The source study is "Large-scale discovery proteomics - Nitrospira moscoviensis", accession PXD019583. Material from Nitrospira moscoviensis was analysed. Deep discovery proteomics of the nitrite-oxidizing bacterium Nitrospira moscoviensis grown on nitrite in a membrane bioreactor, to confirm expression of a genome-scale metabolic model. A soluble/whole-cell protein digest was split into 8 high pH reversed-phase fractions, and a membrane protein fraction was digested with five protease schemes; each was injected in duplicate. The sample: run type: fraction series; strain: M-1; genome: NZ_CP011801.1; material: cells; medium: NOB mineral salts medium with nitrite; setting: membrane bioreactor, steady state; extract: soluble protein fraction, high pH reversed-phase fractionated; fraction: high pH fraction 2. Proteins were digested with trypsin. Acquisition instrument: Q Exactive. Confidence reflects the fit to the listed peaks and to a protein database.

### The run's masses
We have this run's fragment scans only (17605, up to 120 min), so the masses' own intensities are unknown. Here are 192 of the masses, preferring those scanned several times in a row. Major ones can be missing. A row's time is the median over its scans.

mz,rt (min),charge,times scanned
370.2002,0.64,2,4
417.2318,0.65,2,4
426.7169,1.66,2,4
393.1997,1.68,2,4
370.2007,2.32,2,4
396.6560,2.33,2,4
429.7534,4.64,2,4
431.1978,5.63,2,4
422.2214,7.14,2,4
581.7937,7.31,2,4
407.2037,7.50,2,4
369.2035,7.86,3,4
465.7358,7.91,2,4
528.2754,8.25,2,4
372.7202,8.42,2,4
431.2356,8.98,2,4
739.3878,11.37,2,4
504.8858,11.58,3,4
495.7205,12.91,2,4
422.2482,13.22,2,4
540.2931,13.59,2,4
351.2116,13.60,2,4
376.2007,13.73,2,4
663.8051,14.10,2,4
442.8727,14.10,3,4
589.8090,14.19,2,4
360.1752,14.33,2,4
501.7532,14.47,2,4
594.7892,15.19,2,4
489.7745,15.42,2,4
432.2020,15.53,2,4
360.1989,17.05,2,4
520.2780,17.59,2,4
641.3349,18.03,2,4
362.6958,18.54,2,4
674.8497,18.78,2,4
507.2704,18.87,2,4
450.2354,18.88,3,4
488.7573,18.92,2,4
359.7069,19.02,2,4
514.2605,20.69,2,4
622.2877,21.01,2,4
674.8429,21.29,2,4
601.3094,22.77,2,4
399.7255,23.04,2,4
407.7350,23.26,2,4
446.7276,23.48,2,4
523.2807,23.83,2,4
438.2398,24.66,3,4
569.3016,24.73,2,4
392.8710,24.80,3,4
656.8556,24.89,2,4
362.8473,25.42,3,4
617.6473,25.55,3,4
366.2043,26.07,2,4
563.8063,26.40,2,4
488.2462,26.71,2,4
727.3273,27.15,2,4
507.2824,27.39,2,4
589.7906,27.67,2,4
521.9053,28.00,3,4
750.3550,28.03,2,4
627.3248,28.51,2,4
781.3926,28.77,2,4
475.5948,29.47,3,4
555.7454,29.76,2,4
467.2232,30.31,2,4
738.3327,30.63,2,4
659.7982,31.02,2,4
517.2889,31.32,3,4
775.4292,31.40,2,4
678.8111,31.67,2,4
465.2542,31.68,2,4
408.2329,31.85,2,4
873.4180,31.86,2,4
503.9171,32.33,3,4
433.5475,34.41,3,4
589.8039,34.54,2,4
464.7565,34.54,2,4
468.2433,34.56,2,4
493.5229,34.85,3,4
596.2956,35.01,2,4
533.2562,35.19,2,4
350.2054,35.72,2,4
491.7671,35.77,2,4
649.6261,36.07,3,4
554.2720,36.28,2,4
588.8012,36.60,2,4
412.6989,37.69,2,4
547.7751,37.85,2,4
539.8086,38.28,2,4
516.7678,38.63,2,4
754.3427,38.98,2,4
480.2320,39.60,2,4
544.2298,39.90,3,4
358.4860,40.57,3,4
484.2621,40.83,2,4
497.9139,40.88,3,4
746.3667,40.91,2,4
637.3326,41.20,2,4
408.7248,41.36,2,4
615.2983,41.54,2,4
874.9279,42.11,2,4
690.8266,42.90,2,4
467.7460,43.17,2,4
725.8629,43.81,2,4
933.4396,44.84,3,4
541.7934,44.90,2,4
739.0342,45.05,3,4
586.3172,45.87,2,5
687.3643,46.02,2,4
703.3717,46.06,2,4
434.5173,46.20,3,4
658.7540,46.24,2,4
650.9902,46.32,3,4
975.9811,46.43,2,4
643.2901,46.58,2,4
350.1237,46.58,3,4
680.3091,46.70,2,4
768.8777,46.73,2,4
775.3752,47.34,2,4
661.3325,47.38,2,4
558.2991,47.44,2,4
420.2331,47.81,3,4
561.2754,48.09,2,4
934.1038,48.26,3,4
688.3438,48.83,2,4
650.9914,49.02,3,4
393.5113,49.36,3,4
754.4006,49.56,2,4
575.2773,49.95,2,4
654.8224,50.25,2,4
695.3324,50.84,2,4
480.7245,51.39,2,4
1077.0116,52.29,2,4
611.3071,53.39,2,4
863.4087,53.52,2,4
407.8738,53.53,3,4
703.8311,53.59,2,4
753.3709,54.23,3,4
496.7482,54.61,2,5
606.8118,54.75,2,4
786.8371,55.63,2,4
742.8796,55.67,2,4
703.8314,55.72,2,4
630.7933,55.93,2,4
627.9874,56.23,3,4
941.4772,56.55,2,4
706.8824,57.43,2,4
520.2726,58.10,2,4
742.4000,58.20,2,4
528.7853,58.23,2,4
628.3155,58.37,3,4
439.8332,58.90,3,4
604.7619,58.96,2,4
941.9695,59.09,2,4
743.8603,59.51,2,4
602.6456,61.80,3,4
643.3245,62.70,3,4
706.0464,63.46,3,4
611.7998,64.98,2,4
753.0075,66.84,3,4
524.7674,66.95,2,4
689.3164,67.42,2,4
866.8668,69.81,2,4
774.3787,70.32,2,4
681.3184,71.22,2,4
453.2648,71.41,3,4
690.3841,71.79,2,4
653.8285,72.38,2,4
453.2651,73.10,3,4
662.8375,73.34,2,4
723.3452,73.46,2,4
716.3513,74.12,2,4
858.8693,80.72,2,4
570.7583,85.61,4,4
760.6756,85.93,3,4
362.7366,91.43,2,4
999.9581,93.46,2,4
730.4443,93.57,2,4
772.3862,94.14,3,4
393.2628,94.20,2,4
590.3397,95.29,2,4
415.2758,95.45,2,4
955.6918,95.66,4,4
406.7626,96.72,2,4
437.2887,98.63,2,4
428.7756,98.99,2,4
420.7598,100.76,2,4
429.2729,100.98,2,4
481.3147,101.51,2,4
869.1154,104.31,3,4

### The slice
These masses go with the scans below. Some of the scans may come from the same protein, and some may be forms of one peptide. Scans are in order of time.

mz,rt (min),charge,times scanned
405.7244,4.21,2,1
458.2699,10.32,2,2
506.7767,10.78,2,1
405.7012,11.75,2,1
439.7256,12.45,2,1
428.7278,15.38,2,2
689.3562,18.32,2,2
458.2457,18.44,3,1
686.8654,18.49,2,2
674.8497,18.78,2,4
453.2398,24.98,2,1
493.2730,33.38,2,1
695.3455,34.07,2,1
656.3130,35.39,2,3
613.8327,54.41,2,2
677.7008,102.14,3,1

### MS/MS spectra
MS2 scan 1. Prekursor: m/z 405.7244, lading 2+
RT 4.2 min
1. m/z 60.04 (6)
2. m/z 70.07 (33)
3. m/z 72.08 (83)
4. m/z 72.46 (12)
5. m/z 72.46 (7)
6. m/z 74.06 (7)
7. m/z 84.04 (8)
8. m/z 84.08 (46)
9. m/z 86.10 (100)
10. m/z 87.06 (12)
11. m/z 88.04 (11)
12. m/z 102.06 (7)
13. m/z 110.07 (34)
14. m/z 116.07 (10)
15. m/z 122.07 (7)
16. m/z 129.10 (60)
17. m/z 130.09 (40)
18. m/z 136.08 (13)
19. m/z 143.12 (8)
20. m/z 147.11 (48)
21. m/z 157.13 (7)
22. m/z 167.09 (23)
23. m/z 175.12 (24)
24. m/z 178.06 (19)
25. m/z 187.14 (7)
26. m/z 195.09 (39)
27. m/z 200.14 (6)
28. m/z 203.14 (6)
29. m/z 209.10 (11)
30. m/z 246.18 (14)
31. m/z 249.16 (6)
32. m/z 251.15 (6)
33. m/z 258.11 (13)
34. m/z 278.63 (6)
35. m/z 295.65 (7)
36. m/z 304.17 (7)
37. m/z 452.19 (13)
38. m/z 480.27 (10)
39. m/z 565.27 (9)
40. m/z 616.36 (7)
Annotation:
y1: 147.11
y2: 246.18
y6: 616.36
b2: 195.09
b5: 452.19
b6: 565.27
y1-H2O: 129.10
y1-NH3: 130.09
a2: 167.09
int(HA): 209.10
int(ADA): 258.11
imm V: 72.08
imm K-NH3: 84.08
imm L/I: 86.10
imm D: 88.04
imm H: 110.07
Proposed sequence: GHADALVK (confidence 95%)

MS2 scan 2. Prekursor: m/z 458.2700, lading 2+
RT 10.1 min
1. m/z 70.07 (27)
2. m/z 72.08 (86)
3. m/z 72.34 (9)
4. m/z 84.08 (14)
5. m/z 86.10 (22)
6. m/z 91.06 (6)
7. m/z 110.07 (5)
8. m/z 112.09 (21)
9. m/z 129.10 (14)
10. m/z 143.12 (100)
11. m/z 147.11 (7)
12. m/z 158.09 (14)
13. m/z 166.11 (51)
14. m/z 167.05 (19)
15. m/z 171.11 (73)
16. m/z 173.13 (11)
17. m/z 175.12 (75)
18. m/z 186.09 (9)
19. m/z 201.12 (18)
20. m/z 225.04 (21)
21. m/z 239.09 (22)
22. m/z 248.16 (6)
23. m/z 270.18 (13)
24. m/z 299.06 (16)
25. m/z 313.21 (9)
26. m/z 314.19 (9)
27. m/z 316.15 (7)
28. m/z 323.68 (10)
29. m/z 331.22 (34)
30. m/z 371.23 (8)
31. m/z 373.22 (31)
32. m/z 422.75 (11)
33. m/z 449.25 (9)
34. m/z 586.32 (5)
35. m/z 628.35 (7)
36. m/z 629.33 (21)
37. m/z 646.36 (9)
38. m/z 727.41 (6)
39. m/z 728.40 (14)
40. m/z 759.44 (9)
Annotation:
y1: 175.12
y2: 331.22
y5: 646.36
y5(2+): 323.68
y6(2+): 373.22
y7(2+): 422.75
b2: 171.11
b3: 270.18
b4: 371.23
y1-NH3: 158.09
y2-H2O: 313.21
y2-NH3: 314.19
y5-H2O: 628.35
y5-NH3: 629.33
y6-H2O: 727.41
y6-NH3: 728.40
a2: 143.12
int(VT-CO): 173.13
int(VT): 201.12
int(TVD): 316.15
imm V: 72.08
imm R-NH3: 112.09
Proposed sequence: AVVTVDRR (confidence 99%)

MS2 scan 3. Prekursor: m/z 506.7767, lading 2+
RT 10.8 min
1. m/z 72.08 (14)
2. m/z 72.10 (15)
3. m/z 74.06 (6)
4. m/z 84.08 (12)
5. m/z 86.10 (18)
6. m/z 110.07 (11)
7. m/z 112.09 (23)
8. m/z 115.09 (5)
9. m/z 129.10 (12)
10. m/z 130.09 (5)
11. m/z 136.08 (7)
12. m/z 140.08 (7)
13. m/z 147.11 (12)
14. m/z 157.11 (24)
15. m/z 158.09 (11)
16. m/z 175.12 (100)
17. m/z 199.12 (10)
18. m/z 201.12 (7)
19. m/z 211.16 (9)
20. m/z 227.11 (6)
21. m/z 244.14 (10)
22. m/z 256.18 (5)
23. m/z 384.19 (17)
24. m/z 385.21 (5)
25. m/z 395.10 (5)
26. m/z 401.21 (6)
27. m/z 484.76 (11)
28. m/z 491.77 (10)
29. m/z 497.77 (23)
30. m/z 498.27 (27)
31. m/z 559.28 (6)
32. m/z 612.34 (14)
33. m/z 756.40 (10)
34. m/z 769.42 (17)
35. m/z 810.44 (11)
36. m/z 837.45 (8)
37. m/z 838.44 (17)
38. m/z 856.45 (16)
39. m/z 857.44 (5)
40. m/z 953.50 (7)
Annotation:
y1: 175.12
y3: 401.21
y5: 559.28
y7: 769.42
y7(2+): 385.21
y8: 856.45
b2: 244.14
b6: 612.34
b8: 838.44
y1-H2O: 157.11
y1-NH3: 158.09
y3-NH3: 384.19
b2-NH3: 227.11
a8: 810.44
precursor-H2O(2+): 497.77
precursor-NH3(2+): 498.27
imm T: 74.06
imm L/I: 86.10
imm R-NH3: 112.09
Proposed sequence: RSPIGTPER (confidence 99%)

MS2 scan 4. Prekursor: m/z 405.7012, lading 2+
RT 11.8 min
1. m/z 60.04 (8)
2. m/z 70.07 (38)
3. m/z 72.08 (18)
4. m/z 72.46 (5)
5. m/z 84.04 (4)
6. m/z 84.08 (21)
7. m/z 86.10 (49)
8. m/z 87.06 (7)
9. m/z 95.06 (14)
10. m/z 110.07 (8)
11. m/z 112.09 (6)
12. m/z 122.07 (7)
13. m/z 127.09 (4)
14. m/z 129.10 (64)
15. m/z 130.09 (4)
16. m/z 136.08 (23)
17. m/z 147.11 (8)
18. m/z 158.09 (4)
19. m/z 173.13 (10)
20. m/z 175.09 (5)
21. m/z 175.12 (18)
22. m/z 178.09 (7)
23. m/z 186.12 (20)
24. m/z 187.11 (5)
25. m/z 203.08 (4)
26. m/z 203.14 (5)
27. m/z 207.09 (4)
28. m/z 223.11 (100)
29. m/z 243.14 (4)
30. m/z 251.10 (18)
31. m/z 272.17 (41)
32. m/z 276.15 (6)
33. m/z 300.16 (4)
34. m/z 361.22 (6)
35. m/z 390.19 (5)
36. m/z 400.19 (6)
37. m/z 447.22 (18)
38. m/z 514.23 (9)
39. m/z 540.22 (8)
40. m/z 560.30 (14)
Annotation:
y2: 276.15
y4: 390.19
y5: 447.22
y6: 560.30
b2: 251.10
a1: 60.04
a2: 223.11
int(GGK): 243.14
int(GGGK): 300.16
imm E-H2O: 84.04
imm K-NH3: 84.08
imm L/I: 86.10
imm Y: 136.08
Proposed sequence: SYLGGGKE (confidence 98%)

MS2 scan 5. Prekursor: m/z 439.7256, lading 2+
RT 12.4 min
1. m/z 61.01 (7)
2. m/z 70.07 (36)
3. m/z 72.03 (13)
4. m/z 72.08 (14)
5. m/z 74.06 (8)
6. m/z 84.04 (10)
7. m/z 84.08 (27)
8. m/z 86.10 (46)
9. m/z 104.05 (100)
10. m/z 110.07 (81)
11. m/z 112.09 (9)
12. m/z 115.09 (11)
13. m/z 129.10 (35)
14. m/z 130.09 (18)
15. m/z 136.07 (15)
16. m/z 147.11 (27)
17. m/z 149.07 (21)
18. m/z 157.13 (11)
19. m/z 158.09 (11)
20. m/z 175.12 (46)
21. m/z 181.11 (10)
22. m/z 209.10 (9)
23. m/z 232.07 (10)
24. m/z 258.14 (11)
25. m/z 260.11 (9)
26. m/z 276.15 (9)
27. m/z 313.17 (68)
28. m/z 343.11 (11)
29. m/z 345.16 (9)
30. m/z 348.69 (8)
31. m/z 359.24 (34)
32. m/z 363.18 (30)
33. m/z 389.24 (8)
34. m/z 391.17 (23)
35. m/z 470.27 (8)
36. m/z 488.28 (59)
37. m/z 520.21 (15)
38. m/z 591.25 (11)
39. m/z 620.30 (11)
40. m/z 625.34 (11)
Annotation:
y1: 175.12
y3: 359.24
y4: 488.28
y5: 625.34
y5(2+): 313.17
y6(2+): 348.69
b4: 391.17
b5: 520.21
b6: 591.25
y1-NH3: 158.09
y4-H2O: 470.27
a1: 84.04
a4: 363.18
int(AH-CO): 181.11
int(AH): 209.10
imm L/I: 86.10
imm H: 110.07
imm R-NH3: 112.09
Proposed sequence: [-17.0265]-QAAHEALR (confidence 99%)

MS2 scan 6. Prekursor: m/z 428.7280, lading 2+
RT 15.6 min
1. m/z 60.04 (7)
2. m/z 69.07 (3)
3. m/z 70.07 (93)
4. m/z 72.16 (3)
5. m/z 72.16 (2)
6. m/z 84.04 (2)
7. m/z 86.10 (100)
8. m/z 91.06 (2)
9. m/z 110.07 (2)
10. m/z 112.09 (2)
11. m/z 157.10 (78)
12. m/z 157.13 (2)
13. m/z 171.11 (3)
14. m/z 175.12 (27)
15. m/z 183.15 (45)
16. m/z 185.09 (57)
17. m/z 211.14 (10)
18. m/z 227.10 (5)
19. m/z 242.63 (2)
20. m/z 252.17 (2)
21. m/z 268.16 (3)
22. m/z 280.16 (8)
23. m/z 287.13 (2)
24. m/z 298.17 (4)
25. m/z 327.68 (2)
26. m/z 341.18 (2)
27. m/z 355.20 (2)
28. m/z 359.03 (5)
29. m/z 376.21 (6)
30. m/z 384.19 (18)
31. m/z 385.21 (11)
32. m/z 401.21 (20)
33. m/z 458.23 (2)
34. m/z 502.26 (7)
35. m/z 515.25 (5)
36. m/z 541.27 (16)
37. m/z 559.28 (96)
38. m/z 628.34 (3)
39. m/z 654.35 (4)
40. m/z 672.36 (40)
Relative to scan 3, the neutral mass is about 156.10 Da lighter. Shared peaks include that scan's y1, y3, y5 and y7(2+).
Annotation:
y1: 175.12
y3: 401.21
y4: 502.26
y5: 559.28
y6: 672.36
y7(2+): 385.21
b2: 185.09
b3: 298.17
b4: 355.20
y2-NH3: 287.13
y3-NH3: 384.19
y4-H2O(2+): 242.63
y5-H2O: 541.27
y6-H2O: 654.35
y6-H2O(2+): 327.68
y7-H2O(2+): 376.21
b3-H2O: 280.16
a1: 60.04
a2: 157.10
int(IG): 171.11
int(PI-CO): 183.15
int(PI): 211.14
int(PE): 227.10
int(PIG): 268.16
imm P: 70.07
imm E-H2O: 84.04
imm L/I: 86.10
imm R-NH3: 112.09
Proposed sequence: SPIGTPER (confidence 99%)

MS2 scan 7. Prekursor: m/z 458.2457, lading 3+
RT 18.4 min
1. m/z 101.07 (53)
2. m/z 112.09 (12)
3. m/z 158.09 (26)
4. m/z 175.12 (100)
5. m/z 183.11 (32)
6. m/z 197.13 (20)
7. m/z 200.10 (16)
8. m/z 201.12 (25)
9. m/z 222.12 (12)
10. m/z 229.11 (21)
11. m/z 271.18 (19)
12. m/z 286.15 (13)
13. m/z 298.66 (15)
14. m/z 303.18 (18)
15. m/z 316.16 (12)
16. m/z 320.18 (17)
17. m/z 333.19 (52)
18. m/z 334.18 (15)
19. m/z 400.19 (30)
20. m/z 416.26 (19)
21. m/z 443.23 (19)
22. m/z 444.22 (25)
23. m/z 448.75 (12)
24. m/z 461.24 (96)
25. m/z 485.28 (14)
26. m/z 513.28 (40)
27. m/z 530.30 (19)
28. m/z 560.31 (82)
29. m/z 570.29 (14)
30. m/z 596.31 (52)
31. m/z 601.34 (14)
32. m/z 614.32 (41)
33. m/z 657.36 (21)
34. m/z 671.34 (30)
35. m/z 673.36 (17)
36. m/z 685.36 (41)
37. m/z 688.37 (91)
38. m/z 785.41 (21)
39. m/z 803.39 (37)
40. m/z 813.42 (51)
Annotation:
y1: 175.12
y3: 333.19
y4: 461.24
y5: 560.31
y6: 688.37
b3: 400.19
b4: 513.28
b5: 614.32
b6: 685.36
b7: 813.42
y1-NH3: 158.09
y3-NH3: 316.16
y4-H2O: 443.23
y4-NH3: 444.22
y4-H2O(2+): 222.12
y6-NH3: 671.34
b5-H2O: 596.31
b5-H2O(2+): 298.66
b6-H2O(2+): 334.18
a4: 485.28
a6: 657.36
int(AQ): 200.10
int(RE): 286.15
imm Q: 101.07
imm R-NH3: 112.09
Proposed sequence: NRELTAQVQSAR (confidence 99%)

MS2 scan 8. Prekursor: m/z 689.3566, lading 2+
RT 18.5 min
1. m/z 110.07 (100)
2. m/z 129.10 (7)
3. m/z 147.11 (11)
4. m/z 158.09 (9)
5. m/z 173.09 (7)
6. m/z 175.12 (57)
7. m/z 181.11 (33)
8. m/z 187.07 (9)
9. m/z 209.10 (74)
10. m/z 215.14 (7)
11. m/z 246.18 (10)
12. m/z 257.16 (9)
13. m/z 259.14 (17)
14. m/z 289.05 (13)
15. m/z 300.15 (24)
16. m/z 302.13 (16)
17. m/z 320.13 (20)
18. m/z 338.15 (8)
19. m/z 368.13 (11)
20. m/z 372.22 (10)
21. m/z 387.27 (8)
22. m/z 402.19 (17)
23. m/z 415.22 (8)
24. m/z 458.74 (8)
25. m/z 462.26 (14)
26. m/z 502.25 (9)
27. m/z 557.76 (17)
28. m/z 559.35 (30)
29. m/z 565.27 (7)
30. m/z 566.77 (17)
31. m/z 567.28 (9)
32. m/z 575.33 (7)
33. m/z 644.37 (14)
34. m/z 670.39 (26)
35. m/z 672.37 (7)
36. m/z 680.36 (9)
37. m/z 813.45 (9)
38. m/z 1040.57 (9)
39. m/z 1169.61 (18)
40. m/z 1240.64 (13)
Annotation:
y1: 147.11
y2: 246.18
y4: 462.26
y5: 575.33
y7: 813.45
y10: 1040.57
y11: 1169.61
y12: 1240.64
b2: 209.10
b3: 338.15
b6: 565.27
b8(2+): 402.19
b9(2+): 458.74
b10(2+): 502.25
b11(2+): 566.77
y1-H2O: 129.10
b3-H2O: 320.13
b11-H2O(2+): 557.76
a2: 181.11
precursor-H2O(2+): 680.36
int(EG): 187.07
imm H: 110.07
Proposed sequence: HAEGAVTHLSEVK (confidence 99%)

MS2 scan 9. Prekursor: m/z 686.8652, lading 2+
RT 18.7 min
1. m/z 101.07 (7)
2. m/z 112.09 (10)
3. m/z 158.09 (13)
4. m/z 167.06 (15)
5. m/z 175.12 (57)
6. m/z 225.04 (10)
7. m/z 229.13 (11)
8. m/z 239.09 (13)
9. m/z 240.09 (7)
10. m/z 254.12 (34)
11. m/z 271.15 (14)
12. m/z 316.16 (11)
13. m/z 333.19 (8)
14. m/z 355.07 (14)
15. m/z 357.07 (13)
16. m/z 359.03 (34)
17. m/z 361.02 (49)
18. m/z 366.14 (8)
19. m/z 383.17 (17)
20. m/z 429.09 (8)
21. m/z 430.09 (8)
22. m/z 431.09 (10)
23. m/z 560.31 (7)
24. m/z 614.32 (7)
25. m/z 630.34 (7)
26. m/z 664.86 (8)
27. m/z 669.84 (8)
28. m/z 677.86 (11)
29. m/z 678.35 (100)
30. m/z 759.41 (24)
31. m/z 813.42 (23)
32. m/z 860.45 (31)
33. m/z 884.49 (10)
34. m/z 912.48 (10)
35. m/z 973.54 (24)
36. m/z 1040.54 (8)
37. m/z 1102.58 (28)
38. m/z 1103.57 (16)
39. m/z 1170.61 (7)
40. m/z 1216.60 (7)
The same neutral mass as scan 7, at another charge and at about the same time. Shared peaks include that scan's b5, b7, y1, y3 and y5.
Annotation:
y1: 175.12
y3: 333.19
y5: 560.31
y7: 759.41
y8: 860.45
y9: 973.54
y10: 1102.58
b2: 271.15
b5: 614.32
b7: 813.42
b8: 912.48
b9: 1040.54
y1-NH3: 158.09
y2-NH3: 229.13
y3-NH3: 316.16
b2-NH3: 254.12
b3-NH3: 383.17
a8: 884.49
precursor-H2O(2+): 677.86
precursor-NH3(2+): 678.35
imm Q: 101.07
imm R-NH3: 112.09
Proposed sequence: NRELTAQVQSAR (confidence 99%)

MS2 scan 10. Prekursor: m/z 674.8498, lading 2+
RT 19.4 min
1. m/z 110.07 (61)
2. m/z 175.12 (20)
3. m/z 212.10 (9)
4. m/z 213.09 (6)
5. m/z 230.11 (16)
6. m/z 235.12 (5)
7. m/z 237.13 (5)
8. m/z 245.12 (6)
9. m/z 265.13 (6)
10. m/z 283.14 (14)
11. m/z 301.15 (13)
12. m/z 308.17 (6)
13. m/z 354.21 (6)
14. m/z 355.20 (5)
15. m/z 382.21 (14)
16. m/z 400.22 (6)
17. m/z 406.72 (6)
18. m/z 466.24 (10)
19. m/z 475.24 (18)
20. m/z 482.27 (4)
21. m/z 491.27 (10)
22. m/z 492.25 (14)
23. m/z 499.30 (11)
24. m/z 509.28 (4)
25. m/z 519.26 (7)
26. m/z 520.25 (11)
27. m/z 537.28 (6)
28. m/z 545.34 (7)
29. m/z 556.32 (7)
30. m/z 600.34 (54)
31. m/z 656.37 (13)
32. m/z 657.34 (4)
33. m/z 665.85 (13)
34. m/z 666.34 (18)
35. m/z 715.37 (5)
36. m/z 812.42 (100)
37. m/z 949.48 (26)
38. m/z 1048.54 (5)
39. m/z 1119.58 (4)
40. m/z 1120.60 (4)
Annotation:
y1: 175.12
y4: 499.30
y5: 600.34
y6: 715.37
y7: 812.42
y7(2+): 406.72
y8: 949.48
y8(2+): 475.24
y9: 1048.54
y10: 1119.58
b2: 230.11
b3: 301.15
b4: 400.22
b5: 537.28
y4-NH3: 482.27
y8-H2O(2+): 466.24
b2-H2O: 212.10
b2-NH3: 213.09
b3-H2O: 283.14
b4-H2O: 382.21
b5-H2O: 519.26
b5-NH3: 520.25
a5: 509.28
precursor-H2O(2+): 665.85
precursor-NH3(2+): 666.34
int(HP): 235.12
int(VH): 237.13
int(AVH): 308.17
imm H: 110.07
Proposed sequence: QTAVHPDTPQVR (confidence 99%)

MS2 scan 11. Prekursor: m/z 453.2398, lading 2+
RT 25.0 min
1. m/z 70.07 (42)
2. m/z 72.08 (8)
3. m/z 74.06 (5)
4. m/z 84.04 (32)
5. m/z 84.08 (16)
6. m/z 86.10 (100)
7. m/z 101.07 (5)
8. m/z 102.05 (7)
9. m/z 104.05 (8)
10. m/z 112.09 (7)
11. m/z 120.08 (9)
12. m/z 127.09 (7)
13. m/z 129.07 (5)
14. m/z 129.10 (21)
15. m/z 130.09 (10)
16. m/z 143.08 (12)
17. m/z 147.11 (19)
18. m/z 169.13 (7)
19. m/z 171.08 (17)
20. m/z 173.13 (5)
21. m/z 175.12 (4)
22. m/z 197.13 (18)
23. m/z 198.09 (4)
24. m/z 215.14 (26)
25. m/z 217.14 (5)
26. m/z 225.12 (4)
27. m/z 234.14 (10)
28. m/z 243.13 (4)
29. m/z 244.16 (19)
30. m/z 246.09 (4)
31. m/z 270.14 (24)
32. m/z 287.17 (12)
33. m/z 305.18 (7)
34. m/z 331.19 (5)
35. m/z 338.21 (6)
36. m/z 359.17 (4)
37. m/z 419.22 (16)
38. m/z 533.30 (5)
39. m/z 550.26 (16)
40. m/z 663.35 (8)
Annotation:
y1: 147.11
y2: 234.14
y3: 305.18
y4: 419.22
y5: 550.26
y6: 663.35
b2: 243.13
y1-H2O: 129.10
y1-NH3: 130.09
y3-H2O: 287.17
b2-H2O: 225.12
b3-H2O: 338.21
a1: 102.05
a2: 215.14
int(MN): 246.09
int(LMN): 359.17
imm E-H2O: 84.04
imm K-NH3: 84.08
imm L/I: 86.10
imm M: 104.05
Proposed sequence: ELLMNASK (confidence 99%)

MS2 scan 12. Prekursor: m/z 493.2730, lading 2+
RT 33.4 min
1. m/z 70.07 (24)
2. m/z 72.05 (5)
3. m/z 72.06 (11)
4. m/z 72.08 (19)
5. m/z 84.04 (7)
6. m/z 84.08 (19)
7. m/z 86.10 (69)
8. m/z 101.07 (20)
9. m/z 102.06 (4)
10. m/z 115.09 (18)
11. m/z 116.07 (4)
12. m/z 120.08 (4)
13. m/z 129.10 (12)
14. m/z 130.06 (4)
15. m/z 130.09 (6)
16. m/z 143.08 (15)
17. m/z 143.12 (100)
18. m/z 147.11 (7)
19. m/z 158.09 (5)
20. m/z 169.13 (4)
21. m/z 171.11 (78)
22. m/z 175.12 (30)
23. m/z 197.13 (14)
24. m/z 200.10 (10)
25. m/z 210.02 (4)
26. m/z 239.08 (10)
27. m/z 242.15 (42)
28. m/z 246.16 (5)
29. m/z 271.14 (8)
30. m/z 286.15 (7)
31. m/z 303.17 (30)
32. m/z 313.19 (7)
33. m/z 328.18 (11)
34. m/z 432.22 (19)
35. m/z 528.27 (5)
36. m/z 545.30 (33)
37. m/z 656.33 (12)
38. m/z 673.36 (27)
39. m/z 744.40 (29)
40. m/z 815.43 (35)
Annotation:
y1: 175.12
y2: 303.17
y3: 432.22
y4: 545.30
y5: 673.36
y6: 744.40
y7: 815.43
b2: 171.11
b3: 242.15
b4: 313.19
y1-NH3: 158.09
y2-NH3: 286.15
y4-NH3: 528.27
y5-NH3: 656.33
y5-H2O(2+): 328.18
a2: 143.12
int(AA-CO): 115.09
int(AA): 143.08
int(AQ): 200.10
int(AAQ): 271.14
imm E-H2O: 84.04
imm L/I: 86.10
imm Q: 101.07
imm E: 102.06
Proposed sequence: GLAAQLEQR (confidence 99%)

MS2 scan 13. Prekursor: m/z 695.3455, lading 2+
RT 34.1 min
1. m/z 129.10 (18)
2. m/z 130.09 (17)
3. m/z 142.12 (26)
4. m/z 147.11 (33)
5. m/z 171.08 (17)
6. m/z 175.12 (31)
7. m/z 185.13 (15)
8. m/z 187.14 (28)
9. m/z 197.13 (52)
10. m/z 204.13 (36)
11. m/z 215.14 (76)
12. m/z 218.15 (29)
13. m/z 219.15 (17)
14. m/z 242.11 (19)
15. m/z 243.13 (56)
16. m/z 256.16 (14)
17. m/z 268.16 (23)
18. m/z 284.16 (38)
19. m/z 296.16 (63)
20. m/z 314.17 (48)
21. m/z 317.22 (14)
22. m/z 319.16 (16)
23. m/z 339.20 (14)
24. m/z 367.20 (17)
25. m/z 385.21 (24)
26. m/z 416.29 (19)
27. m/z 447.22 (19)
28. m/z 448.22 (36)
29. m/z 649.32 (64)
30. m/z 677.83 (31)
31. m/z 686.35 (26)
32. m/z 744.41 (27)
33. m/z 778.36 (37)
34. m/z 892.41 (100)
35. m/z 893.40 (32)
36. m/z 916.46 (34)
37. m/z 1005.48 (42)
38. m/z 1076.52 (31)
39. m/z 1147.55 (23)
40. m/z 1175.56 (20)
Annotation:
y1: 175.12
y7: 649.32
y8: 778.36
y9: 892.41
y10: 1005.48
y11: 1076.52
y12: 1147.55
b2: 243.13
b3: 314.17
b4: 385.21
b3-H2O: 296.16
b4-H2O: 367.20
a2: 215.14
precursor-H2O(2+): 686.35
int(LA): 185.13
int(LAA): 256.16
Proposed sequence: ELAALNEGSSATAR (confidence 90%)

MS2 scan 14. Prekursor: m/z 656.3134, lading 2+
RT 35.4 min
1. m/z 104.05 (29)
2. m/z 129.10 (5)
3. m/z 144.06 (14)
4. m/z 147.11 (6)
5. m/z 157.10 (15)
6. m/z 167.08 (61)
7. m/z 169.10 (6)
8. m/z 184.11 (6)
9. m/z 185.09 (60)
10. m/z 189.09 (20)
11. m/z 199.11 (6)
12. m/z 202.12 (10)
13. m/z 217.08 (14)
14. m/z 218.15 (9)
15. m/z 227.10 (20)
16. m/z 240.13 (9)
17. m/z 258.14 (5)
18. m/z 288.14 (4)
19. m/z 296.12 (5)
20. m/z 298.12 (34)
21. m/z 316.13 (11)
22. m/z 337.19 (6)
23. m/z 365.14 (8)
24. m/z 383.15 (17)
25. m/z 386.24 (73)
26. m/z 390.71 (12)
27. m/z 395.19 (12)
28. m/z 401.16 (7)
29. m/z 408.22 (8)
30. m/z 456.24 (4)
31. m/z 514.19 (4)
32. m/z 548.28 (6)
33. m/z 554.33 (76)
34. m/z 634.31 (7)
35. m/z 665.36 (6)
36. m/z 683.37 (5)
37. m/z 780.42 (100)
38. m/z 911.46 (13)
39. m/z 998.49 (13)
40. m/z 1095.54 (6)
Annotation:
y1: 147.11
y2: 218.15
y4: 386.24
y6: 554.33
y7: 683.37
y8: 780.42
y8(2+): 390.71
y9: 911.46
y9(2+): 456.24
y10: 998.49
y11: 1095.54
y11(2+): 548.28
b2: 217.08
b4: 401.16
y1-H2O: 129.10
y7-H2O: 665.36
b3-H2O: 296.12
b4-H2O: 383.15
b5-H2O: 514.19
a2: 189.09
int(PS-CO): 157.10
int(PS-H2O): 167.08
int(PA): 169.10
int(PS): 185.09
int(TP): 199.11
int(PE): 227.10
int(APA): 240.13
int(PSM-H2O): 298.12
int(PSM): 316.13
int(PAPA): 337.19
int(PEPA): 395.19
int(PAPAA): 408.22
imm M: 104.05
Proposed sequence: DTPSMPEPAPAAK (confidence 99%)

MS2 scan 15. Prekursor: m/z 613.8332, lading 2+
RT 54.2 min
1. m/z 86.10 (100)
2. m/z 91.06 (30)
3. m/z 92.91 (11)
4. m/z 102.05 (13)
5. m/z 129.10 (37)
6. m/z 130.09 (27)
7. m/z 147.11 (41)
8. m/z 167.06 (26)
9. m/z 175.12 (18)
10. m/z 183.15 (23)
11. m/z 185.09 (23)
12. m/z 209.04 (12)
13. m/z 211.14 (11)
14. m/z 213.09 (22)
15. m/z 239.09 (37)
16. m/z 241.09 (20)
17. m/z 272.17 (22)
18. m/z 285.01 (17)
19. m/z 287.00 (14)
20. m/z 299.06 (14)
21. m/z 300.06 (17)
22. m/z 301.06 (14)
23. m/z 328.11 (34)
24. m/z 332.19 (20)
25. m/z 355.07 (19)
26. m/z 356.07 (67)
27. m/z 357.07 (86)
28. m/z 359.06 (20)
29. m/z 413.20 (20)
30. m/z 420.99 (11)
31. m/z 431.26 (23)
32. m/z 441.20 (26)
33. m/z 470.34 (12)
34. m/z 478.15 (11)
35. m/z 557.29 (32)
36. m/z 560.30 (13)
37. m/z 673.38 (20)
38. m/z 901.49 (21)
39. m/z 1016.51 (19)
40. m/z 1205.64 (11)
Annotation:
y1: 147.11
y3: 332.19
y4: 431.26
y5: 560.30
y6: 673.38
y8: 901.49
y10(2+): 557.29
b2: 211.14
b4: 441.20
y1-H2O: 129.10
y1-NH3: 130.09
a2: 183.15
a4: 413.20
int(PDD): 328.11
imm L/I: 86.10
imm E: 102.05
Proposed sequence: LPDDIIEVGQK (confidence 99%)

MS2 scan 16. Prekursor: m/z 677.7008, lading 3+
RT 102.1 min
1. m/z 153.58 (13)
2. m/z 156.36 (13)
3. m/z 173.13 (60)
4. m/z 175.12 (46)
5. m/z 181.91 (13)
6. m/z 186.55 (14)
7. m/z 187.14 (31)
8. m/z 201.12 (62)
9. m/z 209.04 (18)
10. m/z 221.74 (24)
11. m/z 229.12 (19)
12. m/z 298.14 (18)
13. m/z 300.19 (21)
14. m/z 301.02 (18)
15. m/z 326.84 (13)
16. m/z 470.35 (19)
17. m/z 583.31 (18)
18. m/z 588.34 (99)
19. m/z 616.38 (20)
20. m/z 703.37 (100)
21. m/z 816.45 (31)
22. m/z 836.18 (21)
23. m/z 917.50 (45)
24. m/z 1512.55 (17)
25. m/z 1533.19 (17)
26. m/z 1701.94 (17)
Annotation:
y1: 175.12
y6: 588.34
y7: 703.37
y8: 816.45
y9: 917.50
b2: 201.12
b3: 300.19
a2: 173.13
int(VE): 229.12
Proposed sequence: SLVETAVDSIVTIDGSGVIR (confidence 90%)

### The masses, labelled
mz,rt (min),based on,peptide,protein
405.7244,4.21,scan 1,GHADALVK,smbP
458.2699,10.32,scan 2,AVVTVDRR,Putative Histidine kinase family (A0A0K2GER9)
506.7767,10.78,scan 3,RSPIGTPER,rpmD
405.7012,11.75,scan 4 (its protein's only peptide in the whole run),SYLGGGKE,Uncharacterized protein (A0A0K2GGD5) (rests on one peptide)
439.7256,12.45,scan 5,[-17.0265]-QAAHEALR,Putative Histidine kinase family (A0A0K2GER9)
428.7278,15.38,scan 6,SPIGTPER,rpmD
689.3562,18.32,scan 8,HAEGAVTHLSEVK,smbP
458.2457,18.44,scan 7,NRELTAQVQSAR,LysM domain-containing protein (A0A0K2GCW8)
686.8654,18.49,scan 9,NRELTAQVQSAR,LysM domain-containing protein (A0A0K2GCW8)
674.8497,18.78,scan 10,QTAVHPDTPQVR,rpmD
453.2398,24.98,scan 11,ELLMNASK,Putative Histidine kinase family (A0A0K2GER9)
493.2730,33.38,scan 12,GLAAQLEQR,Putative Histidine kinase family (A0A0K2GER9)
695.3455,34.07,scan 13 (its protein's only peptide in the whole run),ELAALNEGSSATAR,rpoE (rests on one peptide)
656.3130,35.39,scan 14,DTPSMPEPAPAAK,LysM domain-containing protein (A0A0K2GCW8)
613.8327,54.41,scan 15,LPDDIIEVGQK,LysM domain-containing protein (A0A0K2GCW8)
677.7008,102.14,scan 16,SLVETAVDSIVTIDGSGVIR,Putative Histidine kinase family (A0A0K2GER9)

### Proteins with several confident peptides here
- Scans 1 and 8: 2 peptides of Metal-binding protein SmbP (smbP, A0A0K2GGB0). These scans cover residues 52-59 and 103-115 of its 115 residues.
- Scans 2, 5, 11, 12 and 16: 5 peptides of Putative Histidine kinase family (NITMOv2_2701, A0A0K2GER9). These scans cover residues 138-157, 250-266, 410-417 and 424-431 of its 685 residues.
- Scans 3, 6 and 10: 3 peptides of 50S ribosomal protein L30 (rpmD, A0A0K2GAL7). These scans cover residues 23-31 and 46-57 of its 72 residues.
- Scans 7, 9, 14 and 15: 3 peptides of LysM domain-containing protein (NITMOv2_2298, A0A0K2GCW8). These scans cover residues 81-92, 156-168 and 202-212 of its 218 residues.